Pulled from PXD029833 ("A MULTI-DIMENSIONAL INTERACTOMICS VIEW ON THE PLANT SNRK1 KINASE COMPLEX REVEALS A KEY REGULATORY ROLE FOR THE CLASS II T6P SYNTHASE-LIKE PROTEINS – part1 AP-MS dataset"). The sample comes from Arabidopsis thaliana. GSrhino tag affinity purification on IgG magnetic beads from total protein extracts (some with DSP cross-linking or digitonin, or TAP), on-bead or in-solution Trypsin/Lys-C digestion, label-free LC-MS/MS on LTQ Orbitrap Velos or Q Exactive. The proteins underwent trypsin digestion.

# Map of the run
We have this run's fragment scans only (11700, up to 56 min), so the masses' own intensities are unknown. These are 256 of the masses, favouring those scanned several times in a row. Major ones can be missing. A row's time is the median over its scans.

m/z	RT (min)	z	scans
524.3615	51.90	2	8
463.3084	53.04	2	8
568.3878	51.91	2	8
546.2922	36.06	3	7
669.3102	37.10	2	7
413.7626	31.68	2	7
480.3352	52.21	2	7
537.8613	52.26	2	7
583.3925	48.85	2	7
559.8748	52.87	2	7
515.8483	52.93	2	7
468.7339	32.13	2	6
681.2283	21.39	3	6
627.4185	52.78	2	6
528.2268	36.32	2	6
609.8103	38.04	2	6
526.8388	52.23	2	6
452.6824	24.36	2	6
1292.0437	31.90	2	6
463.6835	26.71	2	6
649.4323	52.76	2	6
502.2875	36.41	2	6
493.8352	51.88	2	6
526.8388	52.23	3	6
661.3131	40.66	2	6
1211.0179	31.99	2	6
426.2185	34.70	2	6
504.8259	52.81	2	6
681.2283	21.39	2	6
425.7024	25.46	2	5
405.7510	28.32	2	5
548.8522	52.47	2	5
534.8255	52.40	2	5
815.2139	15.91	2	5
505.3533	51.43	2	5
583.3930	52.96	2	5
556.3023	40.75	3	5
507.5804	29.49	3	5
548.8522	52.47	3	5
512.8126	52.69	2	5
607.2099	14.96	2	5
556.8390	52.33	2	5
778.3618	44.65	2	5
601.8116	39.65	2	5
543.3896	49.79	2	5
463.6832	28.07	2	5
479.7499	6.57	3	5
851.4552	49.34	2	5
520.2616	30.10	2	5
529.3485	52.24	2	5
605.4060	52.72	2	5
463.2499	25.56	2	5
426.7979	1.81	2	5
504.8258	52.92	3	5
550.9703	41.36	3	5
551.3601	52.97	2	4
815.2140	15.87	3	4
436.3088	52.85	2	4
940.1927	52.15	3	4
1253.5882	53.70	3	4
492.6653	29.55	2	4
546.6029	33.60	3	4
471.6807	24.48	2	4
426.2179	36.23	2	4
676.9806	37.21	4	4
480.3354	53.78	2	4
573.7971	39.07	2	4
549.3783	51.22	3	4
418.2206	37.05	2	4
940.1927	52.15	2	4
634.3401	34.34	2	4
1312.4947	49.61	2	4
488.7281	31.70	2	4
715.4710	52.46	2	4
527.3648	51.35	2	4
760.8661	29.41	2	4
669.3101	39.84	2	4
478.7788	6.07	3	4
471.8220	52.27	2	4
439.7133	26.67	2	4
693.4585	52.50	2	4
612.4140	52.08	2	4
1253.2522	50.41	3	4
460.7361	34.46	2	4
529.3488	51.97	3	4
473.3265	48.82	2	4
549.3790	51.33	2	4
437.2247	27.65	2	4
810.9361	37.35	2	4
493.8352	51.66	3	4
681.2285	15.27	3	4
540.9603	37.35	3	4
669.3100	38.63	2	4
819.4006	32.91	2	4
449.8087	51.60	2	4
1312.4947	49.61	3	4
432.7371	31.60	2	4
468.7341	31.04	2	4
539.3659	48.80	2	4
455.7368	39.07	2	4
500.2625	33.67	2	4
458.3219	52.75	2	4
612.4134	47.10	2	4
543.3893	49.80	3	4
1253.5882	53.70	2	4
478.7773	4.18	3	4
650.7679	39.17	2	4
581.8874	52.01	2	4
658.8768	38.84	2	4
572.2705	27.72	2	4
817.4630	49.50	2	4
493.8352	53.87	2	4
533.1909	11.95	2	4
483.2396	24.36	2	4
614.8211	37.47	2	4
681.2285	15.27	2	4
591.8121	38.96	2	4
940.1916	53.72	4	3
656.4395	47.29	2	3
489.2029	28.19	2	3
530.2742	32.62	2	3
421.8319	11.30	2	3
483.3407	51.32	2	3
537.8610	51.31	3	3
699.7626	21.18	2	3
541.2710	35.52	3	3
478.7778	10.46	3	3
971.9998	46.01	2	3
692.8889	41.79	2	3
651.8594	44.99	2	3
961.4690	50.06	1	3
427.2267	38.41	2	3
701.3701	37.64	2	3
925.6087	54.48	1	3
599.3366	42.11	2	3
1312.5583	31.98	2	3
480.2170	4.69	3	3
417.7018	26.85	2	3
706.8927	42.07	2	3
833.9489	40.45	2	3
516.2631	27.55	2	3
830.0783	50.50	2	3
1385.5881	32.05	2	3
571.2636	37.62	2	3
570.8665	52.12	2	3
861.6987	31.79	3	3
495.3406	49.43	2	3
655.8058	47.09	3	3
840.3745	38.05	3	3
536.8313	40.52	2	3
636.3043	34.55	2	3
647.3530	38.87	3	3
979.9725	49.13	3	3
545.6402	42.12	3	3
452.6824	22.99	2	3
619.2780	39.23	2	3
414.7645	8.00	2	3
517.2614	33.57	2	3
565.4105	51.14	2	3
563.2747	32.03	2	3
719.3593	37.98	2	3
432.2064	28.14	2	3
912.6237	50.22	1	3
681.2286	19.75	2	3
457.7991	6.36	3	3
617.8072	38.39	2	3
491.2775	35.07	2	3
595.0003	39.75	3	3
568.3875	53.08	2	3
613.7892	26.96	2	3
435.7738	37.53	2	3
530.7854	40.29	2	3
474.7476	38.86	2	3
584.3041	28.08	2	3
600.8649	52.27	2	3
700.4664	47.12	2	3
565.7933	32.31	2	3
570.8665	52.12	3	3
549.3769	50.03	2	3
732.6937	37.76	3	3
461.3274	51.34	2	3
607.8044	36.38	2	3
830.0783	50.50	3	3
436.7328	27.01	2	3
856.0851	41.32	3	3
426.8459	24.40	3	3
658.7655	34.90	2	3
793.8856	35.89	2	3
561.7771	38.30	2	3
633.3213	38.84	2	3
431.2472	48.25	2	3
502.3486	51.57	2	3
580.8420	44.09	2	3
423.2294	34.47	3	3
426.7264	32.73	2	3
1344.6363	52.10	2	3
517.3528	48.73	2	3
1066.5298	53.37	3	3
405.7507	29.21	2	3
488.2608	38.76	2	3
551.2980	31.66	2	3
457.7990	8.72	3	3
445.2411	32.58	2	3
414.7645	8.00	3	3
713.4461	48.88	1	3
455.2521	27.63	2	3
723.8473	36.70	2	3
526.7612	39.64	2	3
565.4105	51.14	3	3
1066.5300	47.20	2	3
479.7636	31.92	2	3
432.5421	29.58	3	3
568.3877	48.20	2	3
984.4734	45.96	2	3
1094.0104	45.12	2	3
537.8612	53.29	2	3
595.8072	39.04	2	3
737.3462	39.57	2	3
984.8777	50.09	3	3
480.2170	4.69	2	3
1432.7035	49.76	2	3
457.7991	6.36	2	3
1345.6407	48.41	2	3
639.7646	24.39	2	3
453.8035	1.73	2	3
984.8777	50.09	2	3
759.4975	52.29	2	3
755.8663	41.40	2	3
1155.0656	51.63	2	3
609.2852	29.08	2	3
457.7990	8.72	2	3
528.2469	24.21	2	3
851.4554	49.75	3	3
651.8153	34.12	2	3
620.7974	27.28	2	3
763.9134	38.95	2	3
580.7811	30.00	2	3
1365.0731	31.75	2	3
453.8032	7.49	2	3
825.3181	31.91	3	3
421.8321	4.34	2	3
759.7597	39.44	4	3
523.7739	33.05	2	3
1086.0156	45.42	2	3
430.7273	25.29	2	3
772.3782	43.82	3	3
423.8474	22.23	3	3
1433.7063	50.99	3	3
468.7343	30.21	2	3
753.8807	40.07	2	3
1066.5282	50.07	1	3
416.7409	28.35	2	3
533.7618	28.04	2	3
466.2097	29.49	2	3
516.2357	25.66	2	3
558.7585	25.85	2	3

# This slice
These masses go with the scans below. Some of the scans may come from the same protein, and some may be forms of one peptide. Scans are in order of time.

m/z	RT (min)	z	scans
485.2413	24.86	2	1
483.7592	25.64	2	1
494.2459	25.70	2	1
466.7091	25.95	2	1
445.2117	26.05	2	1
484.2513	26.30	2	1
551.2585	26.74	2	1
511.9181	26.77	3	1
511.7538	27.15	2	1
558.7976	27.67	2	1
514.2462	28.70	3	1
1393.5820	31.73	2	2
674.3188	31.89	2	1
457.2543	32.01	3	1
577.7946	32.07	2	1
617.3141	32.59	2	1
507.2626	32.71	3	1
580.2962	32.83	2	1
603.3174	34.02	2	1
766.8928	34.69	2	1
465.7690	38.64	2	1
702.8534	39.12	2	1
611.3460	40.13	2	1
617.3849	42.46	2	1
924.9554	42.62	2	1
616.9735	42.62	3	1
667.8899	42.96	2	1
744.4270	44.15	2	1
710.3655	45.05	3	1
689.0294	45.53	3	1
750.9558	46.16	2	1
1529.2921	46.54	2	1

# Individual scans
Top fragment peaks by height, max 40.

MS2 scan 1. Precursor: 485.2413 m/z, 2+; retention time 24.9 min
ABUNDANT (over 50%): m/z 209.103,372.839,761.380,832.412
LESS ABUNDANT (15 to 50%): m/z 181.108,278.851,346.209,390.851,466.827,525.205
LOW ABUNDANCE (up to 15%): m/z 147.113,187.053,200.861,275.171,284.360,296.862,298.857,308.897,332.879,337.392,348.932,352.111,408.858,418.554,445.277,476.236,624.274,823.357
Rank 1: HASNDVAGAK (99%)
Source protein: Flocculation protein (DUF1296) (At3g07660, Q0WUY5)
Interpreted peaks: y1 at 147.113 | y3 at 275.171 | y4 at 346.209 | y5 at 445.277 | y8 at 761.380 | y9 at 832.412 | b2 at 209.103 | b5 at 525.205 | b6 at 624.274 | a2 at 181.108 | parent-H2O 2+ at 476.236

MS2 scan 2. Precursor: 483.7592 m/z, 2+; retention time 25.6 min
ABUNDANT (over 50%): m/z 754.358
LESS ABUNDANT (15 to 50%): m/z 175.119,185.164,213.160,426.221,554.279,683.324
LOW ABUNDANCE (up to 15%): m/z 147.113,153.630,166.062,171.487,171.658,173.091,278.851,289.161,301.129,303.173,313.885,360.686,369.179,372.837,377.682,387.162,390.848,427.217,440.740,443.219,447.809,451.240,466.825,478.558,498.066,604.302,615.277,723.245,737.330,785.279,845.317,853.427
Rank 1: IVAEQHNR (99%)
Source protein: 5'-3' exoribonuclease 4 (XRN4, Q9FQ04)
Interpreted peaks: y1 at 175.119 | y2 at 289.161 | y3 at 426.221 | y4 at 554.279 | y5 at 683.324 | y6 at 754.358 | y6 2+ at 377.682 | y7 at 853.427 | y7 2+ at 427.217 | b2 at 213.160 | y6-NH3 at 737.330 | a2 at 185.164

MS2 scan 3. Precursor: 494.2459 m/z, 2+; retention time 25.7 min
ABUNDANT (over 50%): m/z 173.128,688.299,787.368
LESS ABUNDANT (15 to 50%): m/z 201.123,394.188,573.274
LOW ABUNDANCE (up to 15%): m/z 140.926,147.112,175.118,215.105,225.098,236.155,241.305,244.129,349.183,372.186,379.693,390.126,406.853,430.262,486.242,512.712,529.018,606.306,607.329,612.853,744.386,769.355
Rank 1: TVVDSHSSR (99%)
Source protein: ATP-dependent helicase BRM (BRM, Q6EVK6)
Interpreted peaks: y1 at 175.118 | y3 at 349.183 | y4 at 486.242 | y5 at 573.274 | y6 at 688.299 | y7 at 787.368 | y7 2+ at 394.188 | b2 at 201.123 | y7-H2O at 769.355 | a2 at 173.128 | SH internal at 225.098

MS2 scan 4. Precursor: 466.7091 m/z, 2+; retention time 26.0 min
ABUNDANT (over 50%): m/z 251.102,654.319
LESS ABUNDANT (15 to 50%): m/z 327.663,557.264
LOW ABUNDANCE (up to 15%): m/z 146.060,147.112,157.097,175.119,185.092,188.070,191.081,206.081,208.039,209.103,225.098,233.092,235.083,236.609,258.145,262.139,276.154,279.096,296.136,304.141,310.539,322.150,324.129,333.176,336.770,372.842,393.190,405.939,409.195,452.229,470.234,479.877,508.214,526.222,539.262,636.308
Rank 1: DYPSHADK (99%)
Source protein: Coatomer subunit beta'-2 (At1g52360, Q9C827)
Interpreted peaks: y1 at 147.112 | y2 at 262.139 | y3 at 333.176 | y4 at 470.234 | y5 at 557.264 | y6 at 654.319 | y6 2+ at 327.663 | y7 2+ at 409.195 | b2 at 279.096 | y6-H2O at 636.308 | a2 at 251.102 | PS-CO internal at 157.097 | PS internal at 185.092 | HA internal at 209.103 | SH internal at 225.098 | SHA internal at 296.136 | PSH-H2O internal at 304.141 | PSH internal at 322.150 | HAD internal at 324.129 | PSHA internal at 393.190 | PSHAD internal at 508.214

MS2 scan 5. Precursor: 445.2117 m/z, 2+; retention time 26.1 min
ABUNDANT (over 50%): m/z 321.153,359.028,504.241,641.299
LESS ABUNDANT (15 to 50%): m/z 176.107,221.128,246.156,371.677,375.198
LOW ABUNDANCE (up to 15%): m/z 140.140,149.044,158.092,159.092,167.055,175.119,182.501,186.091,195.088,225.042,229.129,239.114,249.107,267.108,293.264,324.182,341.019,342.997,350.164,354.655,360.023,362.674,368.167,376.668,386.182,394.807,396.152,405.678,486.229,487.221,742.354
Rank 1: FTHEEAR (99%)
Source protein: Pre-mRNA-processing-splicing factor 8A (PRP8A, Q9SSD2) (or a close relative)
Interpreted peaks: y1 at 175.119 | y2 at 246.156 | y3 at 375.198 | y4 at 504.241 | y5 at 641.299 | y5 2+ at 321.153 | y6 at 742.354 | y6 2+ at 371.677 | b3 at 386.182 | y1-NH3 at 158.092 | y2-NH3 at 229.129 | y4-H2O at 486.229 | y6-H2O 2+ at 362.674 | b4-H2O 2+ at 249.107 | a2 at 221.128 | TH internal at 239.114 | HE internal at 267.108 | HEE internal at 396.152

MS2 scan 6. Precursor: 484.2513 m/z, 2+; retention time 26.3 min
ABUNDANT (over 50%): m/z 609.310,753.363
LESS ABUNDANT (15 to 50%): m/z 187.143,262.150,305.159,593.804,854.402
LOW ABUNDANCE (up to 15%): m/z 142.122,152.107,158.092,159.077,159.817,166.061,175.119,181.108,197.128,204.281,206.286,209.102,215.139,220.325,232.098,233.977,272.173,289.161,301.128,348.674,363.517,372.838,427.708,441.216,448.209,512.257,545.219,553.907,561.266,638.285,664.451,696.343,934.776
Rank 1: LTGSPAHER (99%)
Source protein: VQ motif-containing protein 9 (VQ9, Q9M9F0)
Interpreted peaks: y1 at 175.119 | y3 at 441.216 | y4 at 512.257 | y5 at 609.310 | y5 2+ at 305.159 | y6 at 696.343 | y6 2+ at 348.674 | y7 at 753.363 | y8 at 854.402 | y8 2+ at 427.708 | b2 at 215.139 | y1-NH3 at 158.092 | b2-H2O at 197.128 | a2 at 187.143 | TG internal at 159.077 | AH-CO internal at 181.108 | AH internal at 209.102

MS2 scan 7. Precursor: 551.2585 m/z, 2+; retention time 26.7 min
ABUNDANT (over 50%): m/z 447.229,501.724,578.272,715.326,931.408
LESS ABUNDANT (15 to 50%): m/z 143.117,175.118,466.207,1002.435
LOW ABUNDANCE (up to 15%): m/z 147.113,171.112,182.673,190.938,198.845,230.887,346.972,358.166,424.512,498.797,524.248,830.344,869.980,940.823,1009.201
Rank 1: VATDHMGQSR (99%)
Source protein: Polyadenylate-binding protein 4 (PAB4, O22173)
Interpreted peaks: y1 at 175.118 | y4 at 447.229 | y5 at 578.272 | y6 at 715.326 | y6 2+ at 358.166 | y7 at 830.344 | y8 at 931.408 | y8 2+ at 466.207 | y9 at 1002.435 | y9 2+ at 501.724 | b2 at 171.112 | b5 at 524.248 | a2 at 143.117

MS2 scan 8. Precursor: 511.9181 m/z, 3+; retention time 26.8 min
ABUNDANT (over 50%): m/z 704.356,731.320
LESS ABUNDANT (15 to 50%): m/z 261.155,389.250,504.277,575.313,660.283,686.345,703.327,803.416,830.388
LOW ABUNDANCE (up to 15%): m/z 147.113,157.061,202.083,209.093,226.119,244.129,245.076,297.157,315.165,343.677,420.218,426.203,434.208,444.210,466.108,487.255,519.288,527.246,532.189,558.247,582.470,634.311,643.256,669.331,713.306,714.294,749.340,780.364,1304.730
Rank 1: KADETDAVEADKNK (99%)
Source protein: CBF1-interacting co-repressor CIR N-terminal domain-containing protein (AN1_LOCUS10939, A0A654F1U4)
Interpreted peaks: y1 at 147.113 | y2 at 261.155 | y3 at 389.250 | y4 at 504.277 | y5 at 575.313 | y6 at 704.356 | y13 2+ at 703.327 | b3 at 315.165 | b4 at 444.210 | b6 at 660.283 | b7 at 731.320 | b8 at 830.388 | y2-NH3 at 244.129 | y4-NH3 at 487.255 | y6-H2O at 686.345 | y6-H2O 2+ at 343.677 | b3-H2O at 297.157 | b5-H2O at 527.246 | b6-NH3 at 643.256 | b7-H2O at 713.306 | b7-NH3 at 714.294 | DE internal at 245.076

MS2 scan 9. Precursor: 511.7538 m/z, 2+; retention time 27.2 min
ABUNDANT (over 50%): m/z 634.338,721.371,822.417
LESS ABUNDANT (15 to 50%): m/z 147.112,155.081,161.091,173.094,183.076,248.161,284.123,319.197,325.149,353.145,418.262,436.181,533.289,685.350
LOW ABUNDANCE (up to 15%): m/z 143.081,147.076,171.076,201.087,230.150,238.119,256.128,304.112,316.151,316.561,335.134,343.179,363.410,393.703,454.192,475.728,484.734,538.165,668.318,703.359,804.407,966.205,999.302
Rank 1: EATSTDVATK (99%)
Source protein: ATP-dependent helicase BRM (BRM, Q6EVK6)
Interpreted peaks: y1 at 147.112 | y2 at 248.161 | y3 at 319.197 | y4 at 418.262 | y5 at 533.289 | y6 at 634.338 | y7 at 721.371 | y8 at 822.417 | b2 at 201.087 | y2-H2O at 230.150 | y7-H2O at 703.359 | y8-H2O at 804.407 | b2-H2O at 183.076 | b3-H2O at 284.123 | a2 at 173.094 | STD internal at 304.112 | TDV internal at 316.151

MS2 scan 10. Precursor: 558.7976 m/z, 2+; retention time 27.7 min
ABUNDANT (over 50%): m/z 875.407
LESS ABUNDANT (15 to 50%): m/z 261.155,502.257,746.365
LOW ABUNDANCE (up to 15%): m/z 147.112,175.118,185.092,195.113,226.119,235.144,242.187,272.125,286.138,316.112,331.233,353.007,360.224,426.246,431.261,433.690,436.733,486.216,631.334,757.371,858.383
Rank 1: LKEDAEAVNK (99%)
Source protein: U5 small nuclear ribonucleoprotein TSSC4 (At5g13970, A0A5S9Y4B0)
Interpreted peaks: y1 at 147.112 | y2 at 261.155 | y3 at 360.224 | y4 at 431.261 | y6 at 631.334 | y7 at 746.365 | y8 at 875.407 | y9 2+ at 502.257 | b2 at 242.187 | b7 at 757.371 | y8-NH3 at 858.383 | AEA internal at 272.125 | EDA internal at 316.112

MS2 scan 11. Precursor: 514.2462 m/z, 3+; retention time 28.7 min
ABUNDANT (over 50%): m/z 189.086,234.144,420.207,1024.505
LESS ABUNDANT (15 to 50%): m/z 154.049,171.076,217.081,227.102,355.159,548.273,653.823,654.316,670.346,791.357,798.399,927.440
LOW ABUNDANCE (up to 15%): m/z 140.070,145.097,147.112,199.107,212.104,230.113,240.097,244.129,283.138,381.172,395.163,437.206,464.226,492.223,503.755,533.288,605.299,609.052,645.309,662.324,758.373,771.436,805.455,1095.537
Rank 1: SEQTAPEQHIGESK (99%)
Source protein: Flocculation protein (DUF1296) (At3g07660, Q0WUY5)
Interpreted peaks: y1 at 147.112 | y2 at 234.144 | y4 at 420.207 | y5 at 533.288 | y6 at 670.346 | y7 at 798.399 | y8 at 927.440 | y8 2+ at 464.226 | y9 at 1024.505 | y10 at 1095.537 | y10 2+ at 548.273 | b2 at 217.081 | y9-H2O 2+ at 503.755 | y12-H2O 2+ at 653.823 | y12-NH3 2+ at 654.316 | a2 at 189.086 | PE-CO internal at 199.107 | QT-H2O internal at 212.104 | PE internal at 227.102 | QT internal at 230.113 | PEQ internal at 355.159 | EQH internal at 395.163 | PEQHI internal at 605.299 | PEQHIG internal at 662.324

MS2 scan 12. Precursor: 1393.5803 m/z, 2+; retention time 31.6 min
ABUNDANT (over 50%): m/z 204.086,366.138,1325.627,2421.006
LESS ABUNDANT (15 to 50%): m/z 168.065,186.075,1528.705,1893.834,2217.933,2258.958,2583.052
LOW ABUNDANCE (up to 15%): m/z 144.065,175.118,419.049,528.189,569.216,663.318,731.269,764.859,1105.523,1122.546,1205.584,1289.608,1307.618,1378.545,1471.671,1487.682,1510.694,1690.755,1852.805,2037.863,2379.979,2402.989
Rank 1: no confident match

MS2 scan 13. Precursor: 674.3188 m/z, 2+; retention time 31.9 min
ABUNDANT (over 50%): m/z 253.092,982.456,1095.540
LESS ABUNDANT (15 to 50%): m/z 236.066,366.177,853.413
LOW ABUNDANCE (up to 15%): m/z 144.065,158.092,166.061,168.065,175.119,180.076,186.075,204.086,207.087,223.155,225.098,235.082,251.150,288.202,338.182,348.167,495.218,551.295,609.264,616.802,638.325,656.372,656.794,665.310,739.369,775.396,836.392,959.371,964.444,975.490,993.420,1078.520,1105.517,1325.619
Rank 1: DHIENTSGFATR (99%)
Source protein: DEAD-box ATP-dependent RNA helicase 26 (RH26, Q9FNM7)
Interpreted peaks: y1 at 175.119 | y5 at 551.295 | y6 at 638.325 | y7 at 739.369 | y8 at 853.413 | y9 at 982.456 | y10 at 1095.540 | y11 2+ at 616.802 | b2 at 253.092 | b3 at 366.177 | b4 at 495.218 | b5 at 609.264 | y1-NH3 at 158.092 | y8-NH3 at 836.392 | y9-H2O at 964.444 | y10-NH3 at 1078.520 | b2-H2O at 235.082 | b3-H2O at 348.167 | a2 at 225.098 | a3 at 338.182 | parent-H2O 2+ at 665.310 | HI-CO internal at 223.155 | HI internal at 251.150

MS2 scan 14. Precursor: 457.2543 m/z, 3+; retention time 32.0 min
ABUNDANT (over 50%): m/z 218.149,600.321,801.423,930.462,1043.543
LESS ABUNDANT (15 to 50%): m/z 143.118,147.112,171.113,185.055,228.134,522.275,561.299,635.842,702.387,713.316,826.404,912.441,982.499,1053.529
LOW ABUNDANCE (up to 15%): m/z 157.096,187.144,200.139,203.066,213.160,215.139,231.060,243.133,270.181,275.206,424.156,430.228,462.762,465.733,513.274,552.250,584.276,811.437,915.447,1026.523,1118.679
Rank 1: VAGVLETNRPDAK (99%)
Source protein: 26S proteasome non-ATPase regulatory subunit 6 homolog (RPN7, Q93Y35)
Interpreted peaks: y1 at 147.112 | y2 at 218.149 | y4 at 430.228 | y7 at 801.423 | y8 at 930.462 | y8 2+ at 465.733 | y9 at 1043.543 | y9 2+ at 522.275 | y11 2+ at 600.321 | y12 2+ at 635.842 | b2 at 171.113 | b3 at 228.134 | y8-H2O at 912.441 | y9-NH3 at 1026.523 | y9-H2O 2+ at 513.274 | a2 at 143.118 | a3 at 200.139 | GV internal at 157.096 | VL internal at 213.160 | LE-CO internal at 215.139 | LE internal at 243.133 | GVL internal at 270.181

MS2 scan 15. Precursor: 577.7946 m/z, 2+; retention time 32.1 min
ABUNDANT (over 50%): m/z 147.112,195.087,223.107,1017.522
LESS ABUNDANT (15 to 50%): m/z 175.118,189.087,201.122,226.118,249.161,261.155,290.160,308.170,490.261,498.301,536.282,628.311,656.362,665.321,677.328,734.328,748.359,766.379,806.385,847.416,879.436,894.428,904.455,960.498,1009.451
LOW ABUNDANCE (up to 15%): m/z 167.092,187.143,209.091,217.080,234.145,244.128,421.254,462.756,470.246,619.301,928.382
Rank 1: HGLLDETQNK (99%)
Source protein: a variant or close relative of Small ribosomal subunit protein uS4z (RPS9B, Q9LXG1)
Interpreted peaks: y1 at 147.112 | y2 at 261.155 | y4 at 490.261 | y5 at 619.301 | y6 at 734.328 | y7 at 847.416 | y8 at 960.498 | y9 at 1017.522 | b2 at 195.087 | b3 at 308.170 | b4 at 421.254 | b5 at 536.282 | b6 at 665.321 | b7 at 766.379 | b8 at 894.428 | y2-NH3 at 244.128 | b3-H2O at 290.160 | b7-H2O at 748.359 | a2 at 167.092

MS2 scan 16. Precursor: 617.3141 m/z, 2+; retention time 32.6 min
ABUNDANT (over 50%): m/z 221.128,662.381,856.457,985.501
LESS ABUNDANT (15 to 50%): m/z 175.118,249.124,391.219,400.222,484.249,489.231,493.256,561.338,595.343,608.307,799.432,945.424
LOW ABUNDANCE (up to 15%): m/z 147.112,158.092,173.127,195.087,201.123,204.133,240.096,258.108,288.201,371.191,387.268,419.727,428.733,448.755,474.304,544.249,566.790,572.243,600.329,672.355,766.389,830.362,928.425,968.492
Rank 1: TFEGHTSSVLR (99%)
Source protein: Protein TORMOZ EMBRYO DEFECTIVE (TOZ, Q9LFE2)
Interpreted peaks: y1 at 175.118 | y2 at 288.201 | y3 at 387.268 | y4 at 474.304 | y5 at 561.338 | y6 at 662.381 | y7 at 799.432 | y7 2+ at 400.222 | y8 at 856.457 | y8 2+ at 428.733 | y9 at 985.501 | y9 2+ at 493.256 | y10 2+ at 566.790 | b2 at 249.124 | b5 at 572.243 | y1-NH3 at 158.092 | y7-H2O 2+ at 391.219 | y8-H2O 2+ at 419.727 | y9-H2O 2+ at 484.249 | b9-H2O at 928.425 | a2 at 221.128 | a5 at 544.249 | parent-H2O 2+ at 608.307 | GH internal at 195.087

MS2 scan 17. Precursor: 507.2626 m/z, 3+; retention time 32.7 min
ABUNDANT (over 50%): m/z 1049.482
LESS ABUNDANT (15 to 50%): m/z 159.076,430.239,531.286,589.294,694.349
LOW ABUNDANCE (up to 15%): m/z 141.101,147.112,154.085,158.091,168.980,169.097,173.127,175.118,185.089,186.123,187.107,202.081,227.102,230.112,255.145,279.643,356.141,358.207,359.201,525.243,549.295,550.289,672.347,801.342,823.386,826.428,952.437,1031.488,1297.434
Rank 1: SAAIKPEEYTASPR (99%)
Source protein: FLZ-type domain-containing protein (AN1_LOCUS6536, A0A654EP14)
Interpreted peaks: y1 at 175.118 | y3 at 359.201 | y4 at 430.239 | y5 at 531.286 | y6 at 694.349 | y7 at 823.386 | y8 at 952.437 | y9 at 1049.482 | y9 2+ at 525.243 | y10 2+ at 589.294 | b2 at 159.076 | b3 at 230.112 | b8 at 826.428 | y1-NH3 at 158.091 | y2-NH3 at 255.145 | y12-H2O 2+ at 672.347 | SP internal at 185.089 | PE internal at 227.102 | PEE internal at 356.141

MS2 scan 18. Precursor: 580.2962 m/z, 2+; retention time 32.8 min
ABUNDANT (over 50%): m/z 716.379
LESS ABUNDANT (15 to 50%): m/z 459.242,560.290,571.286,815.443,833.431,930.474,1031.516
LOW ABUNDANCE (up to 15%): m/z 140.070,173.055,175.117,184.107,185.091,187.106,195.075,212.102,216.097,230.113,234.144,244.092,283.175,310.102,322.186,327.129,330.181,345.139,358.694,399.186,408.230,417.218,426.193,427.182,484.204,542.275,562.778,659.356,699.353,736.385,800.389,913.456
Rank 1: QTDVGVTHFR (99%)
Source protein: Pre-mRNA-processing-splicing factor 8A (PRP8A, Q9SSD2)
Interpreted peaks: y1 at 175.117 | y2 at 322.186 | y3 at 459.242 | y4 at 560.290 | y5 at 659.356 | y5 2+ at 330.181 | y6 at 716.379 | y6 2+ at 358.694 | y7 at 815.443 | y7 2+ at 408.230 | y8 at 930.474 | y9 at 1031.516 | b2 at 230.113 | b3 at 345.139 | y4-H2O at 542.275 | y6-NH3 at 699.353 | y8-NH3 at 913.456 | b2-H2O at 212.102 | b3-H2O at 327.129 | b4-H2O at 426.193 | b4-NH3 at 427.182 | b5-NH3 at 484.204 | parent-H2O 2+ at 571.286

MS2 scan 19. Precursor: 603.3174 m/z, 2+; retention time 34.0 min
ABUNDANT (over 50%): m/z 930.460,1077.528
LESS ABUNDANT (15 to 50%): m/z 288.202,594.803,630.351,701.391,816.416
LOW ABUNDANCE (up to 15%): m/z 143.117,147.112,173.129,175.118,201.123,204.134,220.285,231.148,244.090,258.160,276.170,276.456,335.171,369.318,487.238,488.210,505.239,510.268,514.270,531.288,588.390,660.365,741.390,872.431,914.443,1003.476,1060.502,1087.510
Rank 1: KFNDAVNEIR (99%)
Source protein: Protein transport protein SEC24 C (SEC24C, Q9M081)
Interpreted peaks: y1 at 175.118 | y2 at 288.202 | y4 at 531.288 | y5 at 630.351 | y6 at 701.391 | y7 at 816.416 | y8 at 930.460 | y9 at 1077.528 | b2 at 276.170 | b4 at 505.239 | y9-NH3 at 1060.502 | b2-H2O at 258.160 | b4-NH3 at 488.210 | parent-NH3 2+ at 594.803 | NE internal at 244.090

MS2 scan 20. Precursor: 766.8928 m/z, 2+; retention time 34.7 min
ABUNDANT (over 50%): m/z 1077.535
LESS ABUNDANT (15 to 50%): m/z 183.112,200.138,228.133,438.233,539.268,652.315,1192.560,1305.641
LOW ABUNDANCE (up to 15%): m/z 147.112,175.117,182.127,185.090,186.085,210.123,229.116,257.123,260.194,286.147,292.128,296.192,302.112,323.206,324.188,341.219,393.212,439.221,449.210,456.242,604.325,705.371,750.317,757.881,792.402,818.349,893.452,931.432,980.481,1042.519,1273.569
Rank 1: QVIDPSTSTSQEIK (99%)
Source protein: Flocculation protein (DUF1296) (At3g07660, Q0WUY5)
Interpreted peaks: y1 at 147.112 | y2 at 260.194 | y5 at 604.325 | y6 at 705.371 | y7 at 792.402 | y8 at 893.452 | y9 at 980.481 | y10 at 1077.535 | y10 2+ at 539.268 | y11 at 1192.560 | y12 at 1305.641 | b2 at 228.133 | b3 at 341.219 | b4 at 456.242 | b12 at 1273.569 | b2-H2O at 210.123 | b3-H2O at 323.206 | b3-NH3 at 324.188 | b4-H2O at 438.233 | a2 at 200.138 | parent-H2O 2+ at 757.881 | PS internal at 185.090 | ID internal at 229.116

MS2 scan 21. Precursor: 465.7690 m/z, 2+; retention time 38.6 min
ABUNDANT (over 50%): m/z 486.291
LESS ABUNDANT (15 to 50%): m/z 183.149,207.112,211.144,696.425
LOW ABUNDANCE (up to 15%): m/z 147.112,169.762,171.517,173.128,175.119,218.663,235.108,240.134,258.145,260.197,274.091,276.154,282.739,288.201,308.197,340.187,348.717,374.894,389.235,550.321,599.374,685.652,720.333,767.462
Rank 1: YAPLPIEK (99%)
Source protein: ATP synthase subunit alpha, mitochondrial (ATPA, P92549)
Interpreted peaks: y1 at 147.112 | y2 at 276.154 | y3 at 389.235 | y4 at 486.291 | y5 at 599.374 | y6 at 696.425 | y6 2+ at 348.717 | y7 at 767.462 | b2 at 235.108 | y2-H2O at 258.145 | a2 at 207.112 | PL-CO internal at 183.149 | PL internal at 211.144 | PLP internal at 308.197 | PIE internal at 340.187 | PLPIE internal at 550.321

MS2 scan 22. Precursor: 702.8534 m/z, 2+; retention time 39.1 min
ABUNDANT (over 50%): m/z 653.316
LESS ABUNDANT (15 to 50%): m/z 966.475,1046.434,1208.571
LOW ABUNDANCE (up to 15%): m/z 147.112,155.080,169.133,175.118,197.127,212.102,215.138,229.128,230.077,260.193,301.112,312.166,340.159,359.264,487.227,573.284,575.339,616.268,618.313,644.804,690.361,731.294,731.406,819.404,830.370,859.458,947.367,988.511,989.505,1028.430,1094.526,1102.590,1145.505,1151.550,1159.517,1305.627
Rank 1: VPGGQFEDSEVLK (99%)
Source protein: T-complex protein 1 subunit gamma (CCT3, Q84WV1)
Interpreted peaks: y1 at 147.112 | y2 at 260.193 | y3 at 359.264 | y5 at 575.339 | y6 at 690.361 | y7 at 819.404 | y8 at 966.475 | y9 at 1094.526 | y10 at 1151.550 | y11 at 1208.571 | y12 at 1305.627 | y12 2+ at 653.316 | b2 at 197.127 | b8 at 830.370 | b10 at 1046.434 | b11 at 1145.505 | y12-NH3 2+ at 644.804 | b10-H2O at 1028.430 | a2 at 169.133 | PG internal at 155.080 | PGG internal at 212.102 | PGGQ internal at 340.159 | PGGQF internal at 487.227 | PGGQFE internal at 616.268

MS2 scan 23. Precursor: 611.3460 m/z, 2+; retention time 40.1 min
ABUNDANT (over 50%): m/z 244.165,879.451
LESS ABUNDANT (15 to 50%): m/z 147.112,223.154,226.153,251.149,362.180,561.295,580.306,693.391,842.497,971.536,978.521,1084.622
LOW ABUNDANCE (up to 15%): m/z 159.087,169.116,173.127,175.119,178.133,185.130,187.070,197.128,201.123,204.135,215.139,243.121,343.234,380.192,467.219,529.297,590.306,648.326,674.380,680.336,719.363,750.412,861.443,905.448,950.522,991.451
Rank 1: HLESLIGEVPK (99%)
Source protein: Conserved oligomeric Golgi complex subunit 8 (COG8, Q84K25)
Interpreted peaks: y1 at 147.112 | y2 at 244.165 | y3 at 343.234 | y5 at 529.297 | y8 at 842.497 | y9 at 971.536 | y10 at 1084.622 | b2 at 251.149 | b3 at 380.192 | b4 at 467.219 | b5 at 580.306 | b6 at 693.391 | b7 at 750.412 | b8 at 879.451 | b9 at 978.521 | y2-H2O at 226.153 | b3-H2O at 362.180 | b8-H2O at 861.443 | a2 at 223.154 | a9 at 950.522 | SL-CO internal at 173.127 | GE internal at 187.070 | VP internal at 197.128 | SL internal at 201.123

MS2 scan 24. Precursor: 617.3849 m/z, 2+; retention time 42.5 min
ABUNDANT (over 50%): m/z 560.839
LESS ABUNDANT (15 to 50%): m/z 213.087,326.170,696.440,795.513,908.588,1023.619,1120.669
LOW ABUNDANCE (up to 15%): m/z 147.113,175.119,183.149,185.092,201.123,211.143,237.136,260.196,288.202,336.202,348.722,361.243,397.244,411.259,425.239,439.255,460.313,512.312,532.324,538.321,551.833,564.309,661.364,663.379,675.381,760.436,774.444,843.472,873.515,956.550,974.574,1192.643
Rank 1: LPDLVHVVTLK (99%)
Source protein: Protein TORMOZ EMBRYO DEFECTIVE (TOZ, Q9LFE2)
Interpreted peaks: y1 at 147.113 | y2 at 260.196 | y3 at 361.243 | y4 at 460.313 | y6 at 696.440 | y6 2+ at 348.722 | y7 at 795.513 | y8 at 908.588 | y9 at 1023.619 | y9 2+ at 512.312 | y10 at 1120.669 | y10 2+ at 560.839 | b2 at 211.143 | b3 at 326.170 | b4 at 439.255 | b5 at 538.321 | b6 at 675.381 | b7 at 774.444 | b8 at 873.515 | b9 at 974.574 | y10-H2O 2+ at 551.833 | b9-H2O at 956.550 | a2 at 183.149 | a4 at 411.259 | PD-CO internal at 185.092 | VT internal at 201.123 | PD internal at 213.087 | VH internal at 237.136 | VHV internal at 336.202 | PDLV internal at 425.239 | PDLVHV internal at 661.364

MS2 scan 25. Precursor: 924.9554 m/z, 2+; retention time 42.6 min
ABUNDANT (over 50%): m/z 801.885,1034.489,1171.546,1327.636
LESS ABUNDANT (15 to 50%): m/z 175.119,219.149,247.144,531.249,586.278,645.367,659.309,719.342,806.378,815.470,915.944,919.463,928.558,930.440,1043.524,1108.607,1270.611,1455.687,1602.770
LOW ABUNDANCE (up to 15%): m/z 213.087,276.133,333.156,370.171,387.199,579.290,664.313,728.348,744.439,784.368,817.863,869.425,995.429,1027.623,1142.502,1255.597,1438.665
Rank 1: FVFQGVHDIFQGSPDR (99%)
Source protein: CobW C-terminal domain-containing protein (At1g80480, A0A654ESB2)
Interpreted peaks: y1 at 175.119 | y3 at 387.199 | y5 at 531.249 | y6 at 659.309 | y7 at 806.378 | y8 at 919.463 | y9 at 1034.489 | y10 at 1171.546 | y10 2+ at 586.278 | y11 at 1270.611 | y12 at 1327.636 | y12 2+ at 664.313 | y13 at 1455.687 | y13 2+ at 728.348 | y14 at 1602.770 | y14 2+ at 801.885 | b2 at 247.144 | b5 at 579.290 | b8 at 930.440 | b9 at 1043.524 | y3-NH3 at 370.171 | y13-NH3 at 1438.665 | y13-H2O 2+ at 719.342 | a2 at 219.149 | parent-H2O 2+ at 915.944 | PD internal at 213.087 | FQ internal at 276.133 | FQG internal at 333.156

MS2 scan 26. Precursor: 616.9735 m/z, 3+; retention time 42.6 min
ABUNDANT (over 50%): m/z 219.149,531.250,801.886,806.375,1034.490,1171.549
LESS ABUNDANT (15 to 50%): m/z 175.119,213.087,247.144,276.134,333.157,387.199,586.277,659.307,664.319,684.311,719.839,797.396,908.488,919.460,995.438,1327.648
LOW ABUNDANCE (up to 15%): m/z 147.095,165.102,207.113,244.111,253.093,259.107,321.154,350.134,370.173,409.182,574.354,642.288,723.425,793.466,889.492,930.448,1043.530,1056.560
Same neutral mass as scan 25, at another charge and at about the same time. The peaks in common include scan 25's y7, y8, y9, y10, y10 2+, y12, y12 2+ and y14 2+.
Rank 1: FVFQGVHDIFQGSPDR (99%)
Source protein: CobW C-terminal domain-containing protein (At1g80480, A0A654ESB2)
Interpreted peaks: y1 at 175.119 | y3 at 387.199 | y5 at 531.250 | y6 at 659.307 | y7 at 806.375 | y8 at 919.460 | y9 at 1034.490 | y10 at 1171.549 | y10 2+ at 586.277 | y12 at 1327.648 | y12 2+ at 664.319 | y14 2+ at 801.886 | b2 at 247.144 | b8 at 930.448 | b9 at 1043.530 | y3-NH3 at 370.173 | y6-NH3 at 642.288 | y6-H2O 2+ at 321.154 | y13-NH3 2+ at 719.839 | a2 at 219.149 | PD internal at 213.087 | HD internal at 253.093 | FQ internal at 276.134 | FQG internal at 333.157 | GVHD internal at 409.182

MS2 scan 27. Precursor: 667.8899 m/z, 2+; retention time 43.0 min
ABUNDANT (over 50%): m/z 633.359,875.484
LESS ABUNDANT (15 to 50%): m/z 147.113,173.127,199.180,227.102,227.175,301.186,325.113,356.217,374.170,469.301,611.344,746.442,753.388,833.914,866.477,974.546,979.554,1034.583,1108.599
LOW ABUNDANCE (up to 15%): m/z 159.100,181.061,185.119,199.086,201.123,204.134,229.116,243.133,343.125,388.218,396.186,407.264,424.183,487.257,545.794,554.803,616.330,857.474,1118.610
Rank 1: LLELLHDLSPGK (99%)
Source protein: hypothetical protein (At5g18940, A0A178UE06)
Interpreted peaks: y1 at 147.113 | y2 at 204.134 | y3 at 301.186 | y4 at 388.218 | y6 at 616.330 | y7 at 753.388 | y8 at 866.477 | y9 at 979.554 | y10 at 1108.599 | y10 2+ at 554.803 | y11 2+ at 611.344 | b2 at 227.175 | b3 at 356.217 | b4 at 469.301 | b9 at 1034.583 | y10-H2O 2+ at 545.794 | a2 at 199.180 | LS-CO internal at 173.127 | LS internal at 201.123 | DL internal at 229.116 | LE internal at 243.133

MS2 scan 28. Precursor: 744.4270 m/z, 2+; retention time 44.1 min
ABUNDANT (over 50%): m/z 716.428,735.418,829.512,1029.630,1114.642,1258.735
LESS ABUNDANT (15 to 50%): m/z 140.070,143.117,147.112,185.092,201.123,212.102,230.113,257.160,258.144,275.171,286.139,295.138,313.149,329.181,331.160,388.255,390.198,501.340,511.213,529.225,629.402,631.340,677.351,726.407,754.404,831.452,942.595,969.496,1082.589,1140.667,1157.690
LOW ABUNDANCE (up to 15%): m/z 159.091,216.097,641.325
Rank 1: QTTQSLLSQLLQK (99%)
Source protein: Conserved oligomeric Golgi complex subunit 8 (COG8, Q84K25)
Interpreted peaks: y1 at 147.112 | y2 at 275.171 | y3 at 388.255 | y4 at 501.340 | y5 at 629.402 | y6 at 716.428 | y7 at 829.512 | y8 at 942.595 | y9 at 1029.630 | y10 at 1157.690 | y11 at 1258.735 | b2 at 230.113 | b3 at 331.160 | y2-H2O at 257.160 | y2-NH3 at 258.144 | y10-NH3 at 1140.667 | b2-H2O at 212.102 | b3-H2O at 313.149 | b5-NH3 at 529.225 | b6-H2O at 641.325 | b7-H2O at 754.404 | b9-H2O at 969.496 | b10-H2O at 1082.589 | parent-H2O 2+ at 735.418 | SL internal at 201.123 | QS internal at 216.097 | QSL internal at 329.181

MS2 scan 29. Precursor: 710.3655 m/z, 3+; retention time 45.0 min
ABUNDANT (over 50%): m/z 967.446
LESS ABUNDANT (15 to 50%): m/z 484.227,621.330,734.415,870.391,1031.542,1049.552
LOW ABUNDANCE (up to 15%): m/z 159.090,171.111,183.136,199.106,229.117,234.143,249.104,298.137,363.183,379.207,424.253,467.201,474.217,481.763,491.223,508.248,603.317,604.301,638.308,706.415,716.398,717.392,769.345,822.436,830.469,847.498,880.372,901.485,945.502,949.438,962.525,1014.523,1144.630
Rank 1: QHLELLLDSIPTMFQESK (90%)
Source protein: Protein transport protein SEC24 C (SEC24C, Q9M081)
Interpreted peaks: y2 at 234.143 | y3 at 363.183 | y5 at 638.308 | y6 at 769.345 | y7 at 870.391 | y8 at 967.446 | y8 2+ at 484.227 | b3 at 379.207 | b4 at 508.248 | b5 at 621.330 | b6 at 734.415 | b7 at 847.498 | b7 2+ at 424.253 | b8 at 962.525 | b8 2+ at 481.763 | b9 at 1049.552 | y4-NH3 at 474.217 | y8-H2O at 949.438 | b4-NH3 at 491.223 | b5-H2O at 603.317 | b5-NH3 at 604.301 | b6-H2O at 716.398 | b6-NH3 at 717.392 | b7-NH3 at 830.469 | b8-NH3 at 945.502 | b9-H2O at 1031.542 | b10-H2O at 1144.630 | a6 at 706.415 | PT-CO internal at 171.111 | PT internal at 199.106 | LD internal at 229.117

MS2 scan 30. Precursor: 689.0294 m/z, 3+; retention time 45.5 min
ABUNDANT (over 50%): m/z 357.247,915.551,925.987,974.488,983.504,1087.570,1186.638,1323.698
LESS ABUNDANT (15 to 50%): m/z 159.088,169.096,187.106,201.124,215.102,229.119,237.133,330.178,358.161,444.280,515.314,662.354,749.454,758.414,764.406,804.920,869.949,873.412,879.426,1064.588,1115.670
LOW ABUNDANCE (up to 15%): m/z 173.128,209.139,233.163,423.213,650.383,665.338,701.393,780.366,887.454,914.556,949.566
Rank 1: VDLEWVHVLSEGWASPLK (99%)
Source protein: ATP sulfurylase 4, chloroplastic (APS4, Q9S7D8)
Interpreted peaks: y3 at 357.247 | y4 at 444.280 | y5 at 515.314 | y6 at 701.393 | y7 at 758.414 | y8 at 887.454 | y9 at 974.488 | y10 at 1087.570 | y11 at 1186.638 | y12 at 1323.698 | y12 2+ at 662.354 | y14 2+ at 804.920 | y16 2+ at 925.987 | y17 2+ at 983.504 | b2 at 215.102 | b7 at 879.426 | a2 at 187.106 | LS-CO internal at 173.128 | LS internal at 201.124 | VH-CO internal at 209.139 | VH internal at 237.133 | DLE internal at 358.161 | WVH internal at 423.213 | Imm-W at 159.088

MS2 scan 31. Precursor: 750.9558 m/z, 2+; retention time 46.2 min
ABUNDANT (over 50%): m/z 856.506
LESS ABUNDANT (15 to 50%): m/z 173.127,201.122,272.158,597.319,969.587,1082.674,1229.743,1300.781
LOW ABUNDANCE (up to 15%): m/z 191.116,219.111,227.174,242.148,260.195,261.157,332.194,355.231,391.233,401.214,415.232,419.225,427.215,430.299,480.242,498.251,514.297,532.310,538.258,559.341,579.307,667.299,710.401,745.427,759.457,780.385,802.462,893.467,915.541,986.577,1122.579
Rank 1: TVAFLLPSIEAVIK (99%)
Source protein: a variant or close relative of DEAD-box ATP-dependent RNA helicase 26 (RH26, Q9FNM7)
Interpreted peaks: y2 at 260.195 | y4 at 430.299 | y5 at 559.341 | y7 at 759.457 | y8 at 856.506 | y9 at 969.587 | y10 at 1082.674 | y11 at 1229.743 | y12 at 1300.781 | b2 at 201.122 | b3 at 272.158 | b4 at 419.225 | b5 at 532.310 | b4-H2O at 401.214 | b5-H2O at 514.297 | a2 at 173.127 | a4 at 391.233 | AF-CO internal at 191.116 | AF internal at 219.111 | LL internal at 227.174 | FL internal at 261.157 | AFL internal at 332.194 | PSIE internal at 427.215 | PSIEA internal at 498.251 | PSIEAV internal at 597.319

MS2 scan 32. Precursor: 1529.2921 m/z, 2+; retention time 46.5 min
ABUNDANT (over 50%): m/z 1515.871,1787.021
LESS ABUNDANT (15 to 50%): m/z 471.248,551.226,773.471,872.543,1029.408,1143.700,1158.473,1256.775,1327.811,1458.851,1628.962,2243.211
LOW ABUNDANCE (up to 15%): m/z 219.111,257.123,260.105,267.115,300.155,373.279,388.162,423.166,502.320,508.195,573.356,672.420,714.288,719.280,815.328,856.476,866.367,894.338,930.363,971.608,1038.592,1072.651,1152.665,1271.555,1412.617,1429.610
Rank 1: YMQQYTDVELSALGMAIATVVTVAEILK (99%)
Source protein: Alba DNA/RNA-binding protein (IRP5, Q9LP53)
Interpreted peaks: y3 at 373.279 | y4 at 502.320 | y5 at 573.356 | y6 at 672.420 | y7 at 773.471 | y8 at 872.543 | y9 at 971.608 | y10 at 1072.651 | y11 at 1143.700 | y12 at 1256.775 | y13 at 1327.811 | y14 at 1458.851 | y15 at 1515.871 | y16 at 1628.962 | y18 at 1787.021 | b3 at 423.166 | b4 at 551.226 | b5 at 714.288 | b6 at 815.328 | b7 at 930.363 | b9 at 1158.473 | b10 at 1271.555 | b12 at 1429.610 | a2 at 267.115 | QQ internal at 257.123 | MQ internal at 260.105 | VAE internal at 300.155 | MQQ internal at 388.162

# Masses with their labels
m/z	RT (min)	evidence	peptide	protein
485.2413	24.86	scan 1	HASNDVAGAK	Flocculation protein (DUF1296) (Q0WUY5)
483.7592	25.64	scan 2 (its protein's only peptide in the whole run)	IVAEQHNR	XRN4 (rests on one peptide)
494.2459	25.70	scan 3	TVVDSHSSR	BRM
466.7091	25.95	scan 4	DYPSHADK	At1g52360
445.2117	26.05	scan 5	FTHEEAR	PRP8A (or a close relative)
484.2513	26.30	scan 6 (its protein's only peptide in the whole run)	LTGSPAHER	VQ9 (rests on one peptide)
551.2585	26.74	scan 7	VATDHMGQSR	PAB4
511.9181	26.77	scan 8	KADETDAVEADKNK	CBF1-interacting co-repressor CIR N-terminal domain-containing protein (A0A654F1U4)
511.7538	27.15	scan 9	EATSTDVATK	BRM
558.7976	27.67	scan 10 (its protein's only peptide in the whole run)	LKEDAEAVNK	U5 small nuclear ribonucleoprotein TSSC4 (A0A5S9Y4B0) (rests on one peptide)
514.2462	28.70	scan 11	SEQTAPEQHIGESK	Flocculation protein (DUF1296) (Q0WUY5)
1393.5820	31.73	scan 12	unlabelled	-
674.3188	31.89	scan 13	DHIENTSGFATR	RH26
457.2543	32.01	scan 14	VAGVLETNRPDAK	RPN7
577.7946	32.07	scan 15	HGLLDETQNK	a variant or close relative of RPS9B
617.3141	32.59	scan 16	TFEGHTSSVLR	TOZ
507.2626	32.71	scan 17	SAAIKPEEYTASPR	FLZ-type domain-containing protein (A0A654EP14)
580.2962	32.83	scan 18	QTDVGVTHFR	PRP8A
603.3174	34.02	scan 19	KFNDAVNEIR	SEC24C
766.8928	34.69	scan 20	QVIDPSTSTSQEIK	Flocculation protein (DUF1296) (Q0WUY5)
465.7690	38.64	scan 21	YAPLPIEK	ATPA
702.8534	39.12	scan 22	VPGGQFEDSEVLK	CCT3
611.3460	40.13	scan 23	HLESLIGEVPK	COG8
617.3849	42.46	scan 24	LPDLVHVVTLK	TOZ
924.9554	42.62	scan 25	FVFQGVHDIFQGSPDR	CobW C-terminal domain-containing protein (A0A654ESB2)
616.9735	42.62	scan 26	FVFQGVHDIFQGSPDR	CobW C-terminal domain-containing protein (A0A654ESB2)
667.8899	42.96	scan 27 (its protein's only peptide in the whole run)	LLELLHDLSPGK	hypothetical protein (A0A178UE06) (rests on one peptide)
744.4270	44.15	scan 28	QTTQSLLSQLLQK	COG8
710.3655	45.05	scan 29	QHLELLLDSIPTMFQESK	SEC24C
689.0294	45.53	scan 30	VDLEWVHVLSEGWASPLK	APS4
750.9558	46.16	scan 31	TVAFLLPSIEAVIK	a variant or close relative of RH26
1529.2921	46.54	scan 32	YMQQYTDVELSALGMAIATVVTVAEILK	IRP5

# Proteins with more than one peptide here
- Scans 1, 11 and 20: 3 peptides of Flocculation protein (DUF1296) (At3g07660, Q0WUY5). These scans cover residues 102-111, 122-135 and 238-251 of its 841 residues.
- Scans 3 and 9: 2 peptides of ATP-dependent helicase BRM (BRM, Q6EVK6). These scans cover residues 578-587 and 1821-1829 of its 2193 residues.
- Scans 5 and 18: 2 peptides of Pre-mRNA-processing-splicing factor 8A (PRP8A, Q9SSD2). These scans cover residues 1124-1130 and 1369-1378 of its 2359 residues. 1 of the peptides could also come from a close relative.
- Scans 13 and 31: 2 peptides of DEAD-box ATP-dependent RNA helicase 26 (RH26, Q9FNM7) or of its close relatives.
- Scans 16 and 24: 2 peptides of Protein TORMOZ EMBRYO DEFECTIVE (TOZ, Q9LFE2). These scans cover residues 528-538 and 578-588 of its 876 residues.
- Scans 19 and 29: 2 peptides of Protein transport protein SEC24 C (SEC24C, Q9M081). These scans cover residues 594-611 and 1018-1027 of its 1080 residues.
- Scans 23 and 28: 2 peptides of Conserved oligomeric Golgi complex subunit 8 (COG8, Q84K25). These scans cover residues 89-99 and 182-194 of its 569 residues.